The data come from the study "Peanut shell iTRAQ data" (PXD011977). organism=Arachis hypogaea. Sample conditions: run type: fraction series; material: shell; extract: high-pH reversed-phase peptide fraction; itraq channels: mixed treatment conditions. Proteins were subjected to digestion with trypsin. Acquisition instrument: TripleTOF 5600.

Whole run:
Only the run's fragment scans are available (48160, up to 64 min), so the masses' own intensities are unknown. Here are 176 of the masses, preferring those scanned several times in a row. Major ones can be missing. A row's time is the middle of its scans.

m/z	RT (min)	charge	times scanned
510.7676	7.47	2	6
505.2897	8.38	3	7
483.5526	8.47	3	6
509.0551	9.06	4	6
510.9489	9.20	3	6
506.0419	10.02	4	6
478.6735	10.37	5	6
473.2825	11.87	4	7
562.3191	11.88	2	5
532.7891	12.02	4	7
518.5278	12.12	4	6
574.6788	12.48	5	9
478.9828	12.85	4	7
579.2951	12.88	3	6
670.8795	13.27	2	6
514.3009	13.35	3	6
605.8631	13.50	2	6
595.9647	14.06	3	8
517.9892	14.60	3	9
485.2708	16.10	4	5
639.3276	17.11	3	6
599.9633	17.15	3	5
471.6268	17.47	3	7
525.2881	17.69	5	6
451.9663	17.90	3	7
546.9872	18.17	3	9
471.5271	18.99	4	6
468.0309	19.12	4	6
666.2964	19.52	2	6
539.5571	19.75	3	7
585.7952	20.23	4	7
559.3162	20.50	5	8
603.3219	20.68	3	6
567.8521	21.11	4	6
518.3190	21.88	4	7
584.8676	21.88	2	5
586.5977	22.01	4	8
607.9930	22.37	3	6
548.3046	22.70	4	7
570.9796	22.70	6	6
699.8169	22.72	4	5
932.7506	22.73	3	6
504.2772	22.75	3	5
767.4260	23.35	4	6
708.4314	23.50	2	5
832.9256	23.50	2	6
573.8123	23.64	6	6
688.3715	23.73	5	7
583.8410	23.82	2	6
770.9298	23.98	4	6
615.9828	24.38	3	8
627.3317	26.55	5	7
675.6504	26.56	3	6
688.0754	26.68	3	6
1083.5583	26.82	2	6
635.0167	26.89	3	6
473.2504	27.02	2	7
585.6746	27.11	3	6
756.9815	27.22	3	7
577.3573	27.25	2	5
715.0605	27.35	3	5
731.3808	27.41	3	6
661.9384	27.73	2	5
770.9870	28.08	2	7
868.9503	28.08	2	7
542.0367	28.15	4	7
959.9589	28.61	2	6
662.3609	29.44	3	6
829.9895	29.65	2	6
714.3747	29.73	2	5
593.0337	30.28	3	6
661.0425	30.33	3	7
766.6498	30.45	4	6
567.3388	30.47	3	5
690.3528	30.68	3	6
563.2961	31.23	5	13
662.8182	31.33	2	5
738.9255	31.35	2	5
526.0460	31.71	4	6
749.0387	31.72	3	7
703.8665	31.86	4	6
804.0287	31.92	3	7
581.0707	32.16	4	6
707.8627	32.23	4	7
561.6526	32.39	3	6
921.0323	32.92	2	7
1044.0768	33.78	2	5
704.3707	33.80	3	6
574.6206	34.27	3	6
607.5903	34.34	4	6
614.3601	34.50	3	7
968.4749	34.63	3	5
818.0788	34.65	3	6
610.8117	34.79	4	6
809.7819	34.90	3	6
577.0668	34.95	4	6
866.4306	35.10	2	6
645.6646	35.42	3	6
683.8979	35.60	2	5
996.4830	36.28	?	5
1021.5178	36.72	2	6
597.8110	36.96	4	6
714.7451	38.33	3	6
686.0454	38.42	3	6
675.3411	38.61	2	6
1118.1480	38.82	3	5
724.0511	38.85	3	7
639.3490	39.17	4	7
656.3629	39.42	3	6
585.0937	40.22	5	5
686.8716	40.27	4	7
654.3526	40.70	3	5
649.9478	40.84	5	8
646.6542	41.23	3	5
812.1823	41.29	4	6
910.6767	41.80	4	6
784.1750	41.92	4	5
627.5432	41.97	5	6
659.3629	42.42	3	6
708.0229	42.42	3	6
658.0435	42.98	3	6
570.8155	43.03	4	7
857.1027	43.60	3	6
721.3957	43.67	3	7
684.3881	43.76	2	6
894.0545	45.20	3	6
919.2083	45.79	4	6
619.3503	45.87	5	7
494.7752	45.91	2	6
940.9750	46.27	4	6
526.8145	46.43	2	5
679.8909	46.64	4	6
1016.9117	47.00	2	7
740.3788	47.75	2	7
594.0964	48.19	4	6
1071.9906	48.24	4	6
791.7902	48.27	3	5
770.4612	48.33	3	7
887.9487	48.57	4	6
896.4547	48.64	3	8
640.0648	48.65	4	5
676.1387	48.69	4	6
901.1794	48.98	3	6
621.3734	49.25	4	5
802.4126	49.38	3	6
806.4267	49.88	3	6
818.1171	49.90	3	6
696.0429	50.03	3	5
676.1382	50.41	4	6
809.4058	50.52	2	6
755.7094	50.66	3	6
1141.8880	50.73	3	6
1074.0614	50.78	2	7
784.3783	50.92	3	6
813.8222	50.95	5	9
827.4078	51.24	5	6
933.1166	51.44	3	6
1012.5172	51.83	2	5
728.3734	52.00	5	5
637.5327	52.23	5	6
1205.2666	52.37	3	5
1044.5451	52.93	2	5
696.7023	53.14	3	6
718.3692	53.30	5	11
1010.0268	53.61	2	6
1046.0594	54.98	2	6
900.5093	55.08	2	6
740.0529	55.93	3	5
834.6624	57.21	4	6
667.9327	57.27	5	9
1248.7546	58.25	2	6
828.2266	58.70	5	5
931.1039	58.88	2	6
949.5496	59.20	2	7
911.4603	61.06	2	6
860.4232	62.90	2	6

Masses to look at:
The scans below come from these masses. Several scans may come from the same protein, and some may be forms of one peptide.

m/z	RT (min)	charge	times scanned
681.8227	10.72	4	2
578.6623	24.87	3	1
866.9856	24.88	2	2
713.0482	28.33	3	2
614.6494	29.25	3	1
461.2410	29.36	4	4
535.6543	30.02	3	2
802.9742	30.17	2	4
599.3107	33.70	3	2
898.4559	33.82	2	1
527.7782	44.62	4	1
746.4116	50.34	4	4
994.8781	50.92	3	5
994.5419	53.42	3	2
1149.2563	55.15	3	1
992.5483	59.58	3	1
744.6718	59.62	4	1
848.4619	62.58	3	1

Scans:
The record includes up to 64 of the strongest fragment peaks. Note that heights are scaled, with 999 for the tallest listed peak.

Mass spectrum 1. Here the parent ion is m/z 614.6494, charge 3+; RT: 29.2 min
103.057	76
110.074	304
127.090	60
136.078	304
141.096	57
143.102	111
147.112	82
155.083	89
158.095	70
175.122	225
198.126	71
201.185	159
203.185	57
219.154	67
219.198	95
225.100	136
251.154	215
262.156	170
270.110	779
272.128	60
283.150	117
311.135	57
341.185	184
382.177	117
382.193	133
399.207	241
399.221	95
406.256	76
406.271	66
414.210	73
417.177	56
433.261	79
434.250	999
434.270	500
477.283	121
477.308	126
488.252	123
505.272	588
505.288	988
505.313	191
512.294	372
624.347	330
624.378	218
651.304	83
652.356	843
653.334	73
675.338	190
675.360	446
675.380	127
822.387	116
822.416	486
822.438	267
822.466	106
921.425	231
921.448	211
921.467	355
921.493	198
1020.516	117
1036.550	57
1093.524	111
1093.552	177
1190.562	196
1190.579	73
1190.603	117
Best hit: (itraq8)-EAFPGDVFYLHSR 0.99
From: ATP synthase subunit alpha (atp1, A0A8F2YUP9)
Matched peaks:
110.074: immonium H
136.078: immonium Y
158.095: y_1-NH3
175.122: y_1
225.100: internal-HS
262.156: y_2
270.110: internal-PGD
382.177: y_3-NH3
399.207: y_3
406.256: a_1
414.210: internal-YLH
417.177: internal-FPGD
434.250: b_1
505.288: b_2
512.294: y_4
624.378: a_3
652.356: b_3
675.360: y_5
822.416: y_6
921.467: b_6
921.493: y_7
1020.516: b_7
1093.552: y_9
1190.603: y_10

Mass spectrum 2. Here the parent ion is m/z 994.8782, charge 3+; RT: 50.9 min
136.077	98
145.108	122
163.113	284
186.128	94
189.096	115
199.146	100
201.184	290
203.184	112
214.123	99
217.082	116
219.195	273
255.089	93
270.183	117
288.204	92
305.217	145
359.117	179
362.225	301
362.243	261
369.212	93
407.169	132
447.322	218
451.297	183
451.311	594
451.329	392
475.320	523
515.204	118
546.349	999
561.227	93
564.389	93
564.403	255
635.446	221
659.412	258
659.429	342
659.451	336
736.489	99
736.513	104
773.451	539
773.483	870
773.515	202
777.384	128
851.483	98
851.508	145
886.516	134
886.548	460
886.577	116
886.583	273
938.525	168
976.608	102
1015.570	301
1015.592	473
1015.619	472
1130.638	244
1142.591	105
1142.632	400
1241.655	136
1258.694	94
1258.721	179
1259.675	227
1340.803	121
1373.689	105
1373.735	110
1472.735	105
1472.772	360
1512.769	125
Best hit: (itraq8)-GIALNLEN(deam)ENVGIVVFGSDTAIK(itraq8) 0.95
From: ATP synthase subunit alpha (atp1, A0A8F2YUP9)
Matched peaks:
199.146: internal-VV
217.082: internal-DT
270.183: internal-VGI
359.117: internal-N(deam)EN
447.322: a_2
451.311: y_1
475.320: b_2
546.349: b_3
564.403: y_2
635.446: y_3
659.429: b_4
736.489: y_4
773.483: b_5
851.508: y_5
886.577: b_6
1015.619: b_7
1130.638: b_8
1142.632: y_8
1241.655: b_9-H2O
1259.675: b_9
1373.735: b_10
1472.772: b_11
1512.769: b_12-NH3

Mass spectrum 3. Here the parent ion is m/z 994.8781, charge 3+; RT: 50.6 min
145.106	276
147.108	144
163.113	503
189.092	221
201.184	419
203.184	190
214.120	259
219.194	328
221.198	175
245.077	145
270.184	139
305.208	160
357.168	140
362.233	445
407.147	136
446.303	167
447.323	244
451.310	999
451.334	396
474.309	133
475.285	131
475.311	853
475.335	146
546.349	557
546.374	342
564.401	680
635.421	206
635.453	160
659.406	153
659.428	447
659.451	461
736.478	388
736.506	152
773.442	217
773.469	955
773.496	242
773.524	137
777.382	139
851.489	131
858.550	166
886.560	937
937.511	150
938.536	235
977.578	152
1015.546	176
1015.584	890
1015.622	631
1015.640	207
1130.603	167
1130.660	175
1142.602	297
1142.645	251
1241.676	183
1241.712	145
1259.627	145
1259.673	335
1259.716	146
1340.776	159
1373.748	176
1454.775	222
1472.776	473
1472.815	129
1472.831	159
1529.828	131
The same precursor as scan 2 and at about the same time. The peaks in common include scan 2's b_7, b_9, b_10, b_11, y_1, y_2, y_4 and y_8.
Best hit: (itraq8)-GIALNLEN(deam)ENVGIVVFGSDTAIK(itraq8) 0.90
From: ATP synthase subunit alpha (atp1, A0A8F2YUP9)
Matched peaks:
245.077: internal-EN(deam)
362.233: b_1
447.323: a_2
451.310: y_1
475.311: b_2
546.349: b_3
564.401: y_2
659.428: b_4
736.478: y_4
773.469: b_5
886.560: b_6
938.536: y_6
1015.622: b_7
1142.645: y_8
1241.676: b_9-H2O
1241.712: y_9
1259.673: b_9
1340.776: y_10
1373.748: b_10
1454.775: b_11-H2O
1472.776: b_11
1529.828: b_12

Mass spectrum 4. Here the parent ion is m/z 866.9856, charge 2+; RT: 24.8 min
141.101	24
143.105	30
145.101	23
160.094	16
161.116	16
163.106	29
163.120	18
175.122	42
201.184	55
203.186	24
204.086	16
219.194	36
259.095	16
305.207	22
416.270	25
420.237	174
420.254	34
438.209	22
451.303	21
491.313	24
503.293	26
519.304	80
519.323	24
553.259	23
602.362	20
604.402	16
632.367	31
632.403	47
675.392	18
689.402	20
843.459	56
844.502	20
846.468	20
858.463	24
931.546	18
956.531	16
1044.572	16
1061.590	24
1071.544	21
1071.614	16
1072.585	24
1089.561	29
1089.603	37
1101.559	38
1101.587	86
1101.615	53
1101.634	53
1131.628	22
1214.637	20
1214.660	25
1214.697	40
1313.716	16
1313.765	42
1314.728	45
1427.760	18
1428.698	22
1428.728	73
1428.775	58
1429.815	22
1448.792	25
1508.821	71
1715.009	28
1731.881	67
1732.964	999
Best hit: (itraq8)-DVIGNQSLVSQLR 0.99
From: Replication factor C subunit 1 (Ahy_A03g015730, A0A445E1D9)
Matched peaks:
175.122: y_1
416.270: y_3
420.237: b_1
491.313: a_2
503.293: y_4
519.304: b_2
602.362: y_5
604.402: a_3
632.403: b_3
689.402: b_4
1044.572: y_9
1101.615: y_10
1131.628: b_8
1214.697: y_11
1313.765: y_12
1427.760: b_11-H2O
1428.775: b_11-NH3

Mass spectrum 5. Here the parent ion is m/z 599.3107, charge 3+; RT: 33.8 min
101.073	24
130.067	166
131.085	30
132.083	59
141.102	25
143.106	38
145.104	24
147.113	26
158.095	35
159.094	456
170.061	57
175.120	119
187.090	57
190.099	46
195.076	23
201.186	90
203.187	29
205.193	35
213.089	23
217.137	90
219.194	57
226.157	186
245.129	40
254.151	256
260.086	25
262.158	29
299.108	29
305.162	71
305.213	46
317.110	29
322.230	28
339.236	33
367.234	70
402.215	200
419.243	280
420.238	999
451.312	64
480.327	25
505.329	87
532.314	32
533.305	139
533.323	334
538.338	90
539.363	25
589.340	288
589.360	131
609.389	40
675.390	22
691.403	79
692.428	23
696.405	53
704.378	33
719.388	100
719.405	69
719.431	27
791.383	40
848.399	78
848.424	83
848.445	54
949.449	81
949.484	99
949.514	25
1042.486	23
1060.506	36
Best hit: (itraq8)-DLWQTGSDGIPFR 0.99
From: 4-alpha-glucanotransferase (Ahy_B06g083622, A0A444YQ95)
Matched peaks:
158.095: y_1-NH3
159.094: immonium W
175.120: y_1
245.129: internal-PF
260.086: internal-GSD
305.162: y_2-NH3
305.213: cleaved tag
317.110: internal-GSDG
402.215: y_3-NH3
419.243: y_3
420.238: b_1
505.329: a_2
532.314: y_4
533.323: b_2
589.340: y_5
691.403: a_3
704.378: y_6
719.405: b_3
848.424: y_8
949.484: y_9
1060.506: y_10-NH3

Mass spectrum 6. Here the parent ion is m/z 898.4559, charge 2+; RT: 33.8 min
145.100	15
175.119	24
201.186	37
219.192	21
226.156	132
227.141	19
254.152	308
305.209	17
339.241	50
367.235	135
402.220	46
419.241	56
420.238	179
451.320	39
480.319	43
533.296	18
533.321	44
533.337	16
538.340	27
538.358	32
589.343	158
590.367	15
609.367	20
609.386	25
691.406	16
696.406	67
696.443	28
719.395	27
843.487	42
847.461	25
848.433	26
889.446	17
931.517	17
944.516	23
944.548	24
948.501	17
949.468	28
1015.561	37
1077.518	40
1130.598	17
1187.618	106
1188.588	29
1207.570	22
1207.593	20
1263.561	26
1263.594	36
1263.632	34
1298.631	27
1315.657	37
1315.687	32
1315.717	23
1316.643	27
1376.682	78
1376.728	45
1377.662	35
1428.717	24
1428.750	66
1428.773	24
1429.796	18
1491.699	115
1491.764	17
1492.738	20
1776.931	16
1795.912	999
The same neutral mass as scan 5, at another charge and at about the same time. Shared peaks include scan 5's b_1, b_2, b_3, y_1, y_3, y_5, y_8 and y_9.
Best hit: (itraq8)-DLWQTGSDGIPFR 0.99
From: 4-alpha-glucanotransferase (Ahy_B06g083622, A0A444YQ95)
Matched peaks:
175.119: y_1
305.209: cleaved tag
402.220: y_3-NH3
419.241: y_3
420.238: b_1
533.321: b_2
589.343: y_5
691.406: a_3
719.395: b_3
847.461: b_4
848.433: y_8
889.446: p-H2O 2+
948.501: b_5
949.468: y_9
1077.518: y_10
1207.593: b_8
1263.594: y_11
1376.682: y_12
1795.912: p

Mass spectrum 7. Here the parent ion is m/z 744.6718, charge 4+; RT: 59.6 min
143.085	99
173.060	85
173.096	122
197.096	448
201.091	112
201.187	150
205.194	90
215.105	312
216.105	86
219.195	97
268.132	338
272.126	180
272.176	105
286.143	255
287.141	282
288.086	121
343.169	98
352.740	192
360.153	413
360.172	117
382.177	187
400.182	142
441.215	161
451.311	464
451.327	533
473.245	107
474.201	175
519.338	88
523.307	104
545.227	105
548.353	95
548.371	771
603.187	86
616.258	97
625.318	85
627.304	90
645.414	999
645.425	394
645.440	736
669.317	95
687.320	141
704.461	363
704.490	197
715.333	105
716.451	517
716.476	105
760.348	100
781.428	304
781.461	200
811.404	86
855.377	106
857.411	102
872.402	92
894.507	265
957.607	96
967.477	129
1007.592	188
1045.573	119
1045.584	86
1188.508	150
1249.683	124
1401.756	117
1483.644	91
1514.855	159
Best hit: (itraq8)-TLFDLLQNIVLIQDPEDPRK(itraq8) 0.90
From: 4-alpha-glucanotransferase (Ahy_B06g083622, A0A444YQ95)
Matched peaks:
352.740: y_3 2+
451.311: y_1
519.338: b_2
704.461: y_3
781.428: b_4
894.507: b_5
1007.592: b_6
1045.584: y_6
1249.683: b_8
1401.756: y_9
1514.855: y_10

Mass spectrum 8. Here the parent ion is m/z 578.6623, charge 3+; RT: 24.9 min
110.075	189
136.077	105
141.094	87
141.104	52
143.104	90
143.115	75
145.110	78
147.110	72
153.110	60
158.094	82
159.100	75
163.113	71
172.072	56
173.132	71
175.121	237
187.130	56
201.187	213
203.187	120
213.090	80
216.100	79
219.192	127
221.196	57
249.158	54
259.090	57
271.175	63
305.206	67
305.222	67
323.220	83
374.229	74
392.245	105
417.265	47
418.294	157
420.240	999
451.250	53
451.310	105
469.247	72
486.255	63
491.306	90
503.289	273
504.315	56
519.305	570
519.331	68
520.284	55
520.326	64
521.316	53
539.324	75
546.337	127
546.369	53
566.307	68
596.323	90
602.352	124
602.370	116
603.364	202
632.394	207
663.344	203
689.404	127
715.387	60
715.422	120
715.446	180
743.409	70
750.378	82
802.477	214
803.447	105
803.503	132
Best hit: (itraq8)-DVIGNQSLVSQLR selected as M+1 0.98
From: Replication factor C subunit 1 (Ahy_A03g015730, A0A445E1D9)
Matched peaks:
158.094: y_1-NH3
172.072: internal-GN
175.121: y_1
216.100: internal-QS
271.175: y_2-NH3
392.245: a_1
420.240: b_1
491.306: a_2
503.289: y_4
519.305: b_2
602.370: y_5
632.394: b_3
689.404: b_4
715.446: y_6
802.477: y_7
803.447: b_5

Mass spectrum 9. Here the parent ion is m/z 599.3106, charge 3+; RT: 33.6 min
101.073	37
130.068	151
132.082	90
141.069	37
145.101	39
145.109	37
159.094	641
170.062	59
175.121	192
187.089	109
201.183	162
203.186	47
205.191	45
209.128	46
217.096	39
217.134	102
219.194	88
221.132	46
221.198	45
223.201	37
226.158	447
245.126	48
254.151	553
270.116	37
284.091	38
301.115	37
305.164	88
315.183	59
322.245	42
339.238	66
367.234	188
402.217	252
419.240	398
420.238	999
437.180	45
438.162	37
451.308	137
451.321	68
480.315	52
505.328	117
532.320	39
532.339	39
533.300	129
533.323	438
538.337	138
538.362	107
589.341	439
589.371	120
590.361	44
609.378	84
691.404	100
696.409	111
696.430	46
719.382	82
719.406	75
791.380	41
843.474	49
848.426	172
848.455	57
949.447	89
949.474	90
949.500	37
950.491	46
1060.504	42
Same precursor as scan 5 and at about the same time. Recurring here: that scan's b_2, b_3, y_1, y_3, y_4, y_5, y_8 and y_9.
Best hit: (itraq8)-DLWQTGSDGIPFR 0.99
From: 4-alpha-glucanotransferase (Ahy_B06g083622, A0A444YQ95)
Matched peaks:
159.094: immonium W
175.121: y_1
305.164: y_2-NH3
402.217: y_3-NH3
419.240: y_3
420.238: b_1
505.328: a_2
532.320: y_4
533.323: b_2
589.341: y_5
691.404: a_3
719.406: b_3
848.426: y_8
949.474: y_9
1060.504: y_10-NH3

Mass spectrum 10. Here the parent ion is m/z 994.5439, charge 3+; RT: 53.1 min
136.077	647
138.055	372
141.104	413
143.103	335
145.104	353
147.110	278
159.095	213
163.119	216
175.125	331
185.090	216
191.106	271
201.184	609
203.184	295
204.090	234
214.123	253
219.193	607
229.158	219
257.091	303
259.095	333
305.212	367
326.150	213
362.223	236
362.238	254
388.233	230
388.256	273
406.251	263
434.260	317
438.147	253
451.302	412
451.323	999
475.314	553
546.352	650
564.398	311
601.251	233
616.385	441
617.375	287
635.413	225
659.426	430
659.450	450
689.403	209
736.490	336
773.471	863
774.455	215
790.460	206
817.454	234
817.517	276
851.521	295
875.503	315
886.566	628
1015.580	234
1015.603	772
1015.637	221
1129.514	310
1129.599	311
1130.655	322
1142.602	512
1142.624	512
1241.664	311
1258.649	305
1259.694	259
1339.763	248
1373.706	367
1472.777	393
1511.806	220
Compared with scan 3, this peptide measures about 1.00 Da lighter. Recurring here: that scan's b_2, b_3, b_5, b_6, b_7, y_2, y_4 and y_8.
Best hit: (itraq8)-GIALNLENENVGIVVFGSDTAIK(itraq8) 0.99
From: ATP synthase subunit alpha (atp1, A0A8F2YUP9)
Matched peaks:
305.212: cleaved tag
362.238: b_1
451.323: y_1
475.314: b_2
546.352: b_3
564.398: y_2
659.450: b_4
736.490: y_4
773.471: b_5
851.521: y_5
886.566: b_6
1015.603: b_7
1142.624: y_8
1241.664: b_9-NH3
1511.806: b_12-NH3

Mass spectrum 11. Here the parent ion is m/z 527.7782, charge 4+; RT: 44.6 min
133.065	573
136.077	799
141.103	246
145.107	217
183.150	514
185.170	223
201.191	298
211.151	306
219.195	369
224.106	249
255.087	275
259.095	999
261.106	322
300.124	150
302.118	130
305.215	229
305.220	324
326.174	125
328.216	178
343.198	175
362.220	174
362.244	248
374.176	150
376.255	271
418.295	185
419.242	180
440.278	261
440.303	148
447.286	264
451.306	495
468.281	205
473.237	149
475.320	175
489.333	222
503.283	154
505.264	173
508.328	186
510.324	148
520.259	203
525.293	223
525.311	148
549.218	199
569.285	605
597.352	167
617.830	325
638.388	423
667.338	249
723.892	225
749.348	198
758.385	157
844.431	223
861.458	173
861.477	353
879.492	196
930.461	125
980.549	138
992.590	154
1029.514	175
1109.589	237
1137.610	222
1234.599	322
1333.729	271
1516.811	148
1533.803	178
Best hit: (itraq8)-GIDRDFEPVLSMTPLN 0.99
From: Photosystem II D2 protein (DS421_19g655850, A0A6B9V8M8)
Matched peaks:
305.215: cleaved tag
326.174: y_3-NH3
343.198: y_3
475.320: b_2
569.285: b_7 2+
617.830: b_8 2+
723.892: b_10 2+
758.385: y_7-NH3
844.431: b_5-NH3
861.477: b_5
1333.729: b_9
1516.811: b_11-NH3
1533.803: b_11

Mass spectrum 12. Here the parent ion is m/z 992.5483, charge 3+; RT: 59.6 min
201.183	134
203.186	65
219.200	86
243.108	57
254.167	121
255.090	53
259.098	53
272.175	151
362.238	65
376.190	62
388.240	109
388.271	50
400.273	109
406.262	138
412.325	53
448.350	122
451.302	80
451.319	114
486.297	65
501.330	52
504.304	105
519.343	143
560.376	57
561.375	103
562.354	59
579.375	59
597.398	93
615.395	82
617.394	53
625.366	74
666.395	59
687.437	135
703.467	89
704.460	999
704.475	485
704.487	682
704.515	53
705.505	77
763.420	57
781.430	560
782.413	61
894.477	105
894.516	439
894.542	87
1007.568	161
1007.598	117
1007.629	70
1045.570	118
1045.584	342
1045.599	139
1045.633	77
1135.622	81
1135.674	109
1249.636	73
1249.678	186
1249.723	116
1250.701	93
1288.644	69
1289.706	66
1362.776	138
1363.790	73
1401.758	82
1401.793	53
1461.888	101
Same neutral mass as scan 7, in a different charge state and at about the same time. The peaks in common include that scan's b_2, b_4, b_5, b_6, y_1, y_3, y_6 and y_9.
Best hit: (itraq8)-TLFDLLQNIVLIQDPEDPRK(itraq8) 0.90
From: 4-alpha-glucanotransferase (Ahy_B06g083622, A0A444YQ95)
Matched peaks:
376.190: internal-LFD
406.262: b_1
451.319: y_1
501.330: b_2-H2O
519.343: b_2
687.437: y_3-NH3
704.475: y_3
763.420: b_4-H2O
781.430: b_4
894.516: b_5
1007.598: b_6
1045.599: y_6
1135.674: b_7
1249.723: b_8
1362.776: b_9
1363.790: b_9 isotope
1401.758: y_9
1461.888: b_10

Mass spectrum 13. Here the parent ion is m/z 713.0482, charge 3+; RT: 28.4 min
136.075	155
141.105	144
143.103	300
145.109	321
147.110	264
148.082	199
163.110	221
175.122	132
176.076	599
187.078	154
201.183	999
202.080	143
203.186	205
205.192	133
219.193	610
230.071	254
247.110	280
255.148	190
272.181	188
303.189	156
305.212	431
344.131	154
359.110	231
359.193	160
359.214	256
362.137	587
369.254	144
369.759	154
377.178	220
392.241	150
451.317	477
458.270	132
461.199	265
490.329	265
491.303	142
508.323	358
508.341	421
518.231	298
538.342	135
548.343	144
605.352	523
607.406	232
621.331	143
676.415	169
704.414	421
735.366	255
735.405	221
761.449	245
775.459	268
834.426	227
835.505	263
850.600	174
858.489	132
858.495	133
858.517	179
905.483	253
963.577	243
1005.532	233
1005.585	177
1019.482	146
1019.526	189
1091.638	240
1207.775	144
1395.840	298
Best hit: (itraq8)-SVGGVATEINAVNYVSPR 0.99
From: Photosystem II D2 protein (DS421_19g655850, A0A6B9V8M8)
Matched peaks:
136.075: immonium Y
175.122: y_1
255.148: y_2-NH3
305.212: cleaved tag
359.193: y_6-H2O 2+
377.178: internal-VNY
392.241: b_1
458.270: y_4
491.303: b_2
548.343: b_3
605.352: b_4
621.331: y_5
704.414: b_5
735.366: y_6
775.459: b_6
834.426: y_7
858.495: b_7-H2O
905.483: y_8
1005.532: b_8
1019.526: y_9

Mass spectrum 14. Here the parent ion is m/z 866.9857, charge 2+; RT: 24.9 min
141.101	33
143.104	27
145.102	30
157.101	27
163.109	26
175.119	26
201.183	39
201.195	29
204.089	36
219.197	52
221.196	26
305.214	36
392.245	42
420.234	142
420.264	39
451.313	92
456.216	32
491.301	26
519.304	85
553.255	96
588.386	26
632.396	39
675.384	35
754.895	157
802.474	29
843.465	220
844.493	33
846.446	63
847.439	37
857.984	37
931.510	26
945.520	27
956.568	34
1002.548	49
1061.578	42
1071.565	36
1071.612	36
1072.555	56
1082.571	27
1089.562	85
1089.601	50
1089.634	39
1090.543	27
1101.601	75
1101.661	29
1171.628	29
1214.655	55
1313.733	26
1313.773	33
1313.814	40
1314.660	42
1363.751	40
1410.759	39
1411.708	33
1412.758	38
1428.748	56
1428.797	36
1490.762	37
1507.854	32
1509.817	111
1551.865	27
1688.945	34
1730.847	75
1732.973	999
The same precursor as scan 4 and at about the same time. Shared peaks include that scan's b_1, b_2, b_3, y_1, y_10 and y_12.
Best hit: (itraq8)-DVIGNQSLVSQLR 0.90
From: Replication factor C subunit 1 (Ahy_A03g015730, A0A445E1D9)
Matched peaks:
175.119: y_1
305.214: cleaved tag
392.245: a_1
420.234: b_1
519.304: b_2
632.396: b_3
802.474: y_7
857.984: p-H2O 2+
931.510: b_6
1101.601: y_10
1313.773: y_12
1428.748: b_11-NH3
1732.973: p

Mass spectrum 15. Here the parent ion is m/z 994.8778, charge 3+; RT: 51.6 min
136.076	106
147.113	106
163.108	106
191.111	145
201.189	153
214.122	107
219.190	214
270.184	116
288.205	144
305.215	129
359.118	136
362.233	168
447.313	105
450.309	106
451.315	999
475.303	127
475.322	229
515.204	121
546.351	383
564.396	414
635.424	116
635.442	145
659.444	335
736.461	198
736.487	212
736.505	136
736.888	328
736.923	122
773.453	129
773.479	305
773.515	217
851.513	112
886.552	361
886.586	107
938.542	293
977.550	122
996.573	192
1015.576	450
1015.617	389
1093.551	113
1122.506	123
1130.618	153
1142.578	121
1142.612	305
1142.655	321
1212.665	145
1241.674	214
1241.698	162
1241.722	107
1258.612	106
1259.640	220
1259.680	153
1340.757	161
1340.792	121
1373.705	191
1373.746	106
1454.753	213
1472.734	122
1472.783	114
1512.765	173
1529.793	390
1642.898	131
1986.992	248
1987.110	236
The same precursor as scan 3. The peaks in common include that scan's b_11, y_1, y_2, y_4, y_6, y_8, y_9 and y_10.
Best hit: (itraq8)-GIALNLEN(deam)ENVGIVVFGSDTAIK(itraq8) 0.98
From: ATP synthase subunit alpha (atp1, A0A8F2YUP9)
Matched peaks:
359.118: internal-N(deam)EN
362.233: b_1
451.315: y_1
475.322: b_2
546.351: b_3
564.396: y_2
635.442: y_3
659.444: b_4
736.487: y_4
773.479: b_5
851.513: y_5
886.552: b_6
938.542: y_6
977.550: y_7-H2O
1015.617: b_7
1130.618: b_8
1142.655: y_8
1241.674: b_9-H2O
1241.698: y_9
1259.680: b_9
1340.757: y_10
1373.705: b_10
1454.753: b_11-H2O
1472.783: b_11
1512.765: b_12-NH3
1529.793: b_12
1642.898: b_13

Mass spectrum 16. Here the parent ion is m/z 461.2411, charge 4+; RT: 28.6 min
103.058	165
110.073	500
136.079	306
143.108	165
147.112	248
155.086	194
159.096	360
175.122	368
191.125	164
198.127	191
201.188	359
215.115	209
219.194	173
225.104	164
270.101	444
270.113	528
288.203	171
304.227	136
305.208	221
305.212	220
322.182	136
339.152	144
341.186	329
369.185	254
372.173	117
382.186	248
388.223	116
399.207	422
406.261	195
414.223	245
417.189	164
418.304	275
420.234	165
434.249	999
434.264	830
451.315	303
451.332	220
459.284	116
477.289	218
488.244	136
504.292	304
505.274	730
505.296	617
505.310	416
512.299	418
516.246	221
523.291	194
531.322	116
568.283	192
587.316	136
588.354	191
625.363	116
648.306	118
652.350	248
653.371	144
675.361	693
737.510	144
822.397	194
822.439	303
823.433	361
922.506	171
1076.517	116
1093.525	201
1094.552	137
Same neutral mass as scan 1, in a different charge state. Recurring here: that scan's b_1, b_2, b_3, y_1, y_3, y_4 and y_5.
Best hit: (itraq8)-EAFPGDVFYLHSR 0.99
From: ATP synthase subunit alpha (atp1, A0A8F2YUP9)
Matched peaks:
110.073: immonium H
136.079: immonium Y
175.122: y_1
305.212: cleaved tag
382.186: y_3-NH3
399.207: y_3
406.261: a_1
434.249: b_1
477.289: a_2
505.296: b_2
512.299: y_4
516.246: internal-PGDVF
523.291: internal-VFYL
652.350: b_3
675.361: y_5
822.439: y_6
1076.517: y_9-NH3
1093.525: y_9

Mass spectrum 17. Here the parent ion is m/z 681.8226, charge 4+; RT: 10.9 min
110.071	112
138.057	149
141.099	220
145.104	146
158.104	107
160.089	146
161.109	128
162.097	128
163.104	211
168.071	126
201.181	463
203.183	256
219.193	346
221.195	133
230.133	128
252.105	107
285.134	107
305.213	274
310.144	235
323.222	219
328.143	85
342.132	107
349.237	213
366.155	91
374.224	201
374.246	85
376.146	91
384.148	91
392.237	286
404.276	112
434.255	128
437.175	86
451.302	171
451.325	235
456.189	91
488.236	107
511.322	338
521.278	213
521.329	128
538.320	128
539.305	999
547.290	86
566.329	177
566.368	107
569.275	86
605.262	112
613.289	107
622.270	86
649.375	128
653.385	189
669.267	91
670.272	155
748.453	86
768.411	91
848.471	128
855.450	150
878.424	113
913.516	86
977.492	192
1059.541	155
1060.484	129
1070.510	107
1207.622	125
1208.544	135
Best hit: (itraq8)-SFPPDETEVSSSSASGSN(deam)SDK(itraq8) 0.75
From: 4-alpha-glucanotransferase (Ahy_B06g083622, A0A444YQ95), if the peptide is right
Matched peaks:
305.213: cleaved tag
310.144: internal-PPD
342.132: internal-PDE
451.325: y_1
511.322: a_2
539.305: b_2
653.385: y_3
768.411: y_4
855.450: y_5
977.492: b_6
1070.510: y_8

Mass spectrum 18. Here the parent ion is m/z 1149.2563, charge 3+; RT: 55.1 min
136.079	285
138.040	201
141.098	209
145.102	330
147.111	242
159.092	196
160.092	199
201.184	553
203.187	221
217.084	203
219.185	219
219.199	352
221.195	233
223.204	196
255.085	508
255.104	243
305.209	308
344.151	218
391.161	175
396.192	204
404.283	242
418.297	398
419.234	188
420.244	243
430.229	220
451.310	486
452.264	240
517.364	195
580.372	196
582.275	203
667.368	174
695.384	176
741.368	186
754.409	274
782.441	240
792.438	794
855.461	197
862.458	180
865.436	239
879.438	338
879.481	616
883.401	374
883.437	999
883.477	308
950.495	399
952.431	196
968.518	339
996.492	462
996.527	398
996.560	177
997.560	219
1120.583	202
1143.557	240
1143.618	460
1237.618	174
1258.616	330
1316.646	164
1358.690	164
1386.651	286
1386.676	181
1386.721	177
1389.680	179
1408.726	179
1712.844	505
Best hit: (itraq8)-FSQSEIFDQLNVGVVLDEGLASPDEK(itraq8) selected as M+1 0.75 / (itraq8)-FSQSEIFDQLN(deam)VGVVLDEGLASPDEK(itraq8) 0.25
The 1 Da shift has two readings: isotope or deamidation.
From: N-acyl-aliphatic-L-amino acid amidohydrolase (Ahy_B04g071210, A0A444ZK85)
Matched peaks for the leading candidate:
305.209: cleaved tag
391.161: internal-FDQ
451.310: y_1
580.372: y_2
667.368: b_3
695.384: y_3
754.409: b_4
792.438: y_4
862.458: y_5-NH3
865.436: b_5-H2O
879.481: y_5
883.437: b_5
950.495: y_6
996.527: b_6
1143.618: b_7
1258.616: b_8
1358.690: a_9
1386.676: b_9
1712.844: b_12

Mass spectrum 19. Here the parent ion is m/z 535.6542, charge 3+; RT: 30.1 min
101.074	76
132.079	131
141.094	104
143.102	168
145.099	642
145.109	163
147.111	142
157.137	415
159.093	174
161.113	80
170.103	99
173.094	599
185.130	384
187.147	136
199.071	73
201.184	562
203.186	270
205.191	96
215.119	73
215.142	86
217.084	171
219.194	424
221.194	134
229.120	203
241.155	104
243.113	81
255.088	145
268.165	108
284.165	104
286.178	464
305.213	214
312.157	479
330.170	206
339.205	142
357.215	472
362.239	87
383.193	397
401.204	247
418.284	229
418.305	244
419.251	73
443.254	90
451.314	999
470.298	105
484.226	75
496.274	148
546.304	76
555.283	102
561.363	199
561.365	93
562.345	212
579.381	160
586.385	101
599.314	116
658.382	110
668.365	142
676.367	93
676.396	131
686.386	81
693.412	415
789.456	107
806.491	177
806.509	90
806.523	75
Best hit: TAIAIDTILNQK(itraq8) 0.99
From: ATP synthase subunit alpha (atp1, A0A8F2YUP9)
Matched peaks:
145.099: a_2
173.094: b_2
268.165: b_3-H2O
286.178: b_3
305.213: cleaved tag
312.157: internal-IDT-H2O
330.170: internal-IDT
339.205: b_4-H2O
357.215: b_4
401.204: internal-AIDT
443.254: internal-IDTI
451.314: y_1
470.298: b_5
562.345: y_2-NH3
579.381: y_2
658.382: a_7
668.365: b_7-H2O
676.396: y_3-NH3
686.386: b_7
693.412: y_3
806.509: y_4

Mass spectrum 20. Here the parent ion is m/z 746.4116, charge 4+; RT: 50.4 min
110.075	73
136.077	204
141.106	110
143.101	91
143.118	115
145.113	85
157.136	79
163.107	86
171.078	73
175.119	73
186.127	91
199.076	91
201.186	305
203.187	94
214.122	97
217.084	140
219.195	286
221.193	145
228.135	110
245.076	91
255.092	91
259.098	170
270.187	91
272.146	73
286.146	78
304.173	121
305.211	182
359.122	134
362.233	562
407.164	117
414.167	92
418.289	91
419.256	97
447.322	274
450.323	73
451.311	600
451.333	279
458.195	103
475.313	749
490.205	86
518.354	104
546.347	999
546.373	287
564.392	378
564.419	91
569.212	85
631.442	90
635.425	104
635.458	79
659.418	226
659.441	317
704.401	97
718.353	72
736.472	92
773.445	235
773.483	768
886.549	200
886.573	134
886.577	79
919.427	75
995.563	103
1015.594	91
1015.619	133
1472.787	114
The same neutral mass as scan 2, in a different charge state. A modification may sit on another residue here, which would move the fragments between the two sites. Recurring here: that scan's b_3, b_4, b_5, b_6, b_7, b_11, y_1 and y_2.
Best hit: (itraq8)-GIALNLENEN(deam)VGIVVFGSDTAIK(itraq8) 0.55 / (itraq8)-GIALNLEN(deam)ENVGIVVFGSDTAIK(itraq8) 0.35 / (itraq8)-GIALNLENENVGIVVFGSDTAIK(itraq8) selected as M+1 0.05
From: ATP synthase subunit alpha (atp1, A0A8F2YUP9)
Matched peaks for the leading candidate:
228.135: internal-LN
245.076: internal-EN(deam)
305.211: cleaved tag
362.233: b_1
447.322: a_2
451.311: y_1
475.313: b_2
518.354: a_3
546.347: b_3
564.392: y_2
631.442: a_4
659.441: b_4
773.483: b_5
886.573: b_6
995.563: y_7
1015.619: b_7
1472.787: b_11

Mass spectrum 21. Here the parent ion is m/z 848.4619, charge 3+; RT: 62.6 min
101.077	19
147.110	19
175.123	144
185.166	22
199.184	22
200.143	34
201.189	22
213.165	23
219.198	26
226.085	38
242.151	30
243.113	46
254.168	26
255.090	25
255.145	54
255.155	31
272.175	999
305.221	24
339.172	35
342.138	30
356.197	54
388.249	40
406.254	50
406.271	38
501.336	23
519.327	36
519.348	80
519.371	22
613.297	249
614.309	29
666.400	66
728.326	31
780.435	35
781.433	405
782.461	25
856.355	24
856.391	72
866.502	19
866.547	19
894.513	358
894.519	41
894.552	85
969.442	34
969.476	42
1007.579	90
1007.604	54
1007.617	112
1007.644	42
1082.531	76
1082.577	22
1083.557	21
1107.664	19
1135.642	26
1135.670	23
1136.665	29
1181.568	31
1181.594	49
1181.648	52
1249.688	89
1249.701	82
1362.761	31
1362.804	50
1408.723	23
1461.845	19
Compared with scan 12, this peptide measures about 432.26 Da lighter. The peaks in common include that scan's b_1, b_2, b_4, b_5, b_6, b_7, b_8 and b_9.
Best hit: (itraq8)-TLFDLLQNIVLIQDPEDPR 0.99
From: 4-alpha-glucanotransferase (Ahy_B06g083622, A0A444YQ95)
Matched peaks:
242.151: internal-LQ
255.145: y_2-NH3
272.175: y_2
406.254: b_1
501.336: b_2-H2O
519.348: b_2
613.297: y_5
666.400: b_3
728.326: y_6
781.433: b_4
856.391: y_7
894.519: b_5
969.476: y_8
1007.604: b_6
1082.531: y_9
1107.664: a_7
1135.670: b_7
1136.665: b_7 isotope
1181.594: y_10
1249.701: b_8
1362.804: b_9
1408.723: y_12
1461.845: b_10

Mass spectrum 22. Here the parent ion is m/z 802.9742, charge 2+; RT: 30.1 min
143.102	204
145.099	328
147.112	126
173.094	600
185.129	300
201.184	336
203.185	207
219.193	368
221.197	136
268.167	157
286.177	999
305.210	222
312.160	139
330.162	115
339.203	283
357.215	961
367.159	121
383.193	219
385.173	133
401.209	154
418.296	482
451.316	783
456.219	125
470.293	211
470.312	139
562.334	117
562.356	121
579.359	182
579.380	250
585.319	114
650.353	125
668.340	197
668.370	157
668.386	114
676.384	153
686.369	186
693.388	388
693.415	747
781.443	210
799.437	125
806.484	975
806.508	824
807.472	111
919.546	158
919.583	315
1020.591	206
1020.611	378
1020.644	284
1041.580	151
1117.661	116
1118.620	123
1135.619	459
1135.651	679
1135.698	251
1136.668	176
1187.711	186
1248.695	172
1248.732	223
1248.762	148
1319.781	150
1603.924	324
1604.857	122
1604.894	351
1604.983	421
Same neutral mass as scan 19, at another charge and at about the same time. Shared peaks include that scan's b_3, b_4, b_5, b_7, y_1, y_2, y_3 and y_4.
Best hit: TAIAIDTILNQK(itraq8) 0.99
From: ATP synthase subunit alpha (atp1, A0A8F2YUP9)
Matched peaks:
145.099: a_2
173.094: b_2
185.129: internal-AI
268.167: b_3-H2O
286.177: b_3
305.210: cleaved tag
339.203: b_4-H2O
357.215: b_4
451.316: y_1
470.293: b_5
562.356: y_2-NH3
579.380: y_2
585.319: b_6
668.370: b_7-H2O
676.384: y_3-NH3
686.369: b_7
693.415: y_3
781.443: b_8-H2O
806.508: y_4
919.583: y_5
1020.644: y_6
1117.661: y_7-H2O
1118.620: y_7-NH3
1135.651: y_7
1248.732: y_8
1319.781: y_9

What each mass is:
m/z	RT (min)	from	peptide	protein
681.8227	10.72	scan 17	(itraq8)-SFPPDETEVSSSSASGSN(deam)SDK(itraq8) (uncertain)	4-alpha-glucanotransferase (A0A444YQ95), if the peptide is right
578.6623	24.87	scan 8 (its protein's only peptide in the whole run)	(itraq8)-DVIGNQSLVSQLR selected as M+1	Replication factor C subunit 1 (A0A445E1D9) (rests on one peptide)
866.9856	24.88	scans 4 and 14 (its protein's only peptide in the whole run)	(itraq8)-DVIGNQSLVSQLR	Replication factor C subunit 1 (A0A445E1D9) (rests on one peptide)
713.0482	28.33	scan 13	(itraq8)-SVGGVATEINAVNYVSPR	Photosystem II D2 protein (A0A6B9V8M8)
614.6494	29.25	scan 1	(itraq8)-EAFPGDVFYLHSR	atp1
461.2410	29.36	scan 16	(itraq8)-EAFPGDVFYLHSR	atp1
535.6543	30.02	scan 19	TAIAIDTILNQK(itraq8)	atp1
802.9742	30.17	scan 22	TAIAIDTILNQK(itraq8)	atp1
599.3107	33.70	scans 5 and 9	(itraq8)-DLWQTGSDGIPFR	4-alpha-glucanotransferase (A0A444YQ95)
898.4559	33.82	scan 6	(itraq8)-DLWQTGSDGIPFR	4-alpha-glucanotransferase (A0A444YQ95)
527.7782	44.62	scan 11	(itraq8)-GIDRDFEPVLSMTPLN	Photosystem II D2 protein (A0A6B9V8M8)
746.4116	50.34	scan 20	(itraq8)-GIALNLENEN(deam)VGIVVFGSDTAIK(itraq8) (modification uncertain)	atp1
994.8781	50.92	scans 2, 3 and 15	(itraq8)-GIALNLEN(deam)ENVGIVVFGSDTAIK(itraq8)	atp1
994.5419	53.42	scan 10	(itraq8)-GIALNLENENVGIVVFGSDTAIK(itraq8)	atp1
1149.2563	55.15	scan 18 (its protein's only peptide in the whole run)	(itraq8)-FSQSEIFDQLNVGVVLDEGLASPDEK(itraq8) selected as M+1 (uncertain)	N-acyl-aliphatic-L-amino acid amidohydrolase (A0A444ZK85) (rests on one peptide)
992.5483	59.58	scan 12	(itraq8)-TLFDLLQNIVLIQDPEDPRK(itraq8)	4-alpha-glucanotransferase (A0A444YQ95)
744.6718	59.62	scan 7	(itraq8)-TLFDLLQNIVLIQDPEDPRK(itraq8)	4-alpha-glucanotransferase (A0A444YQ95)
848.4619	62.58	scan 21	(itraq8)-TLFDLLQNIVLIQDPEDPR	4-alpha-glucanotransferase (A0A444YQ95)

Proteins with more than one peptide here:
- Scans 1, 2, 3, 10, 15, 16, 19, 20 and 22: 3 peptides of ATP synthase subunit alpha (atp1, A0A8F2YUP9). These scans cover residues 63-85, 178-189 and 295-307 of its 507 residues.
- Scans 5, 6, 7, 9, 12 and 21: 3 peptides of 4-alpha-glucanotransferase (Ahy_B06g083622, A0A444YQ95). These scans cover residues 112-124 and 656-675 of its 942 residues. Scan 17 may belong here too.
- Scans 11 and 13: 2 peptides of Photosystem II D2 protein (DS421_19g655850, A0A6B9V8M8). These scans cover residues 619-636 and 671-686 of its 686 residues.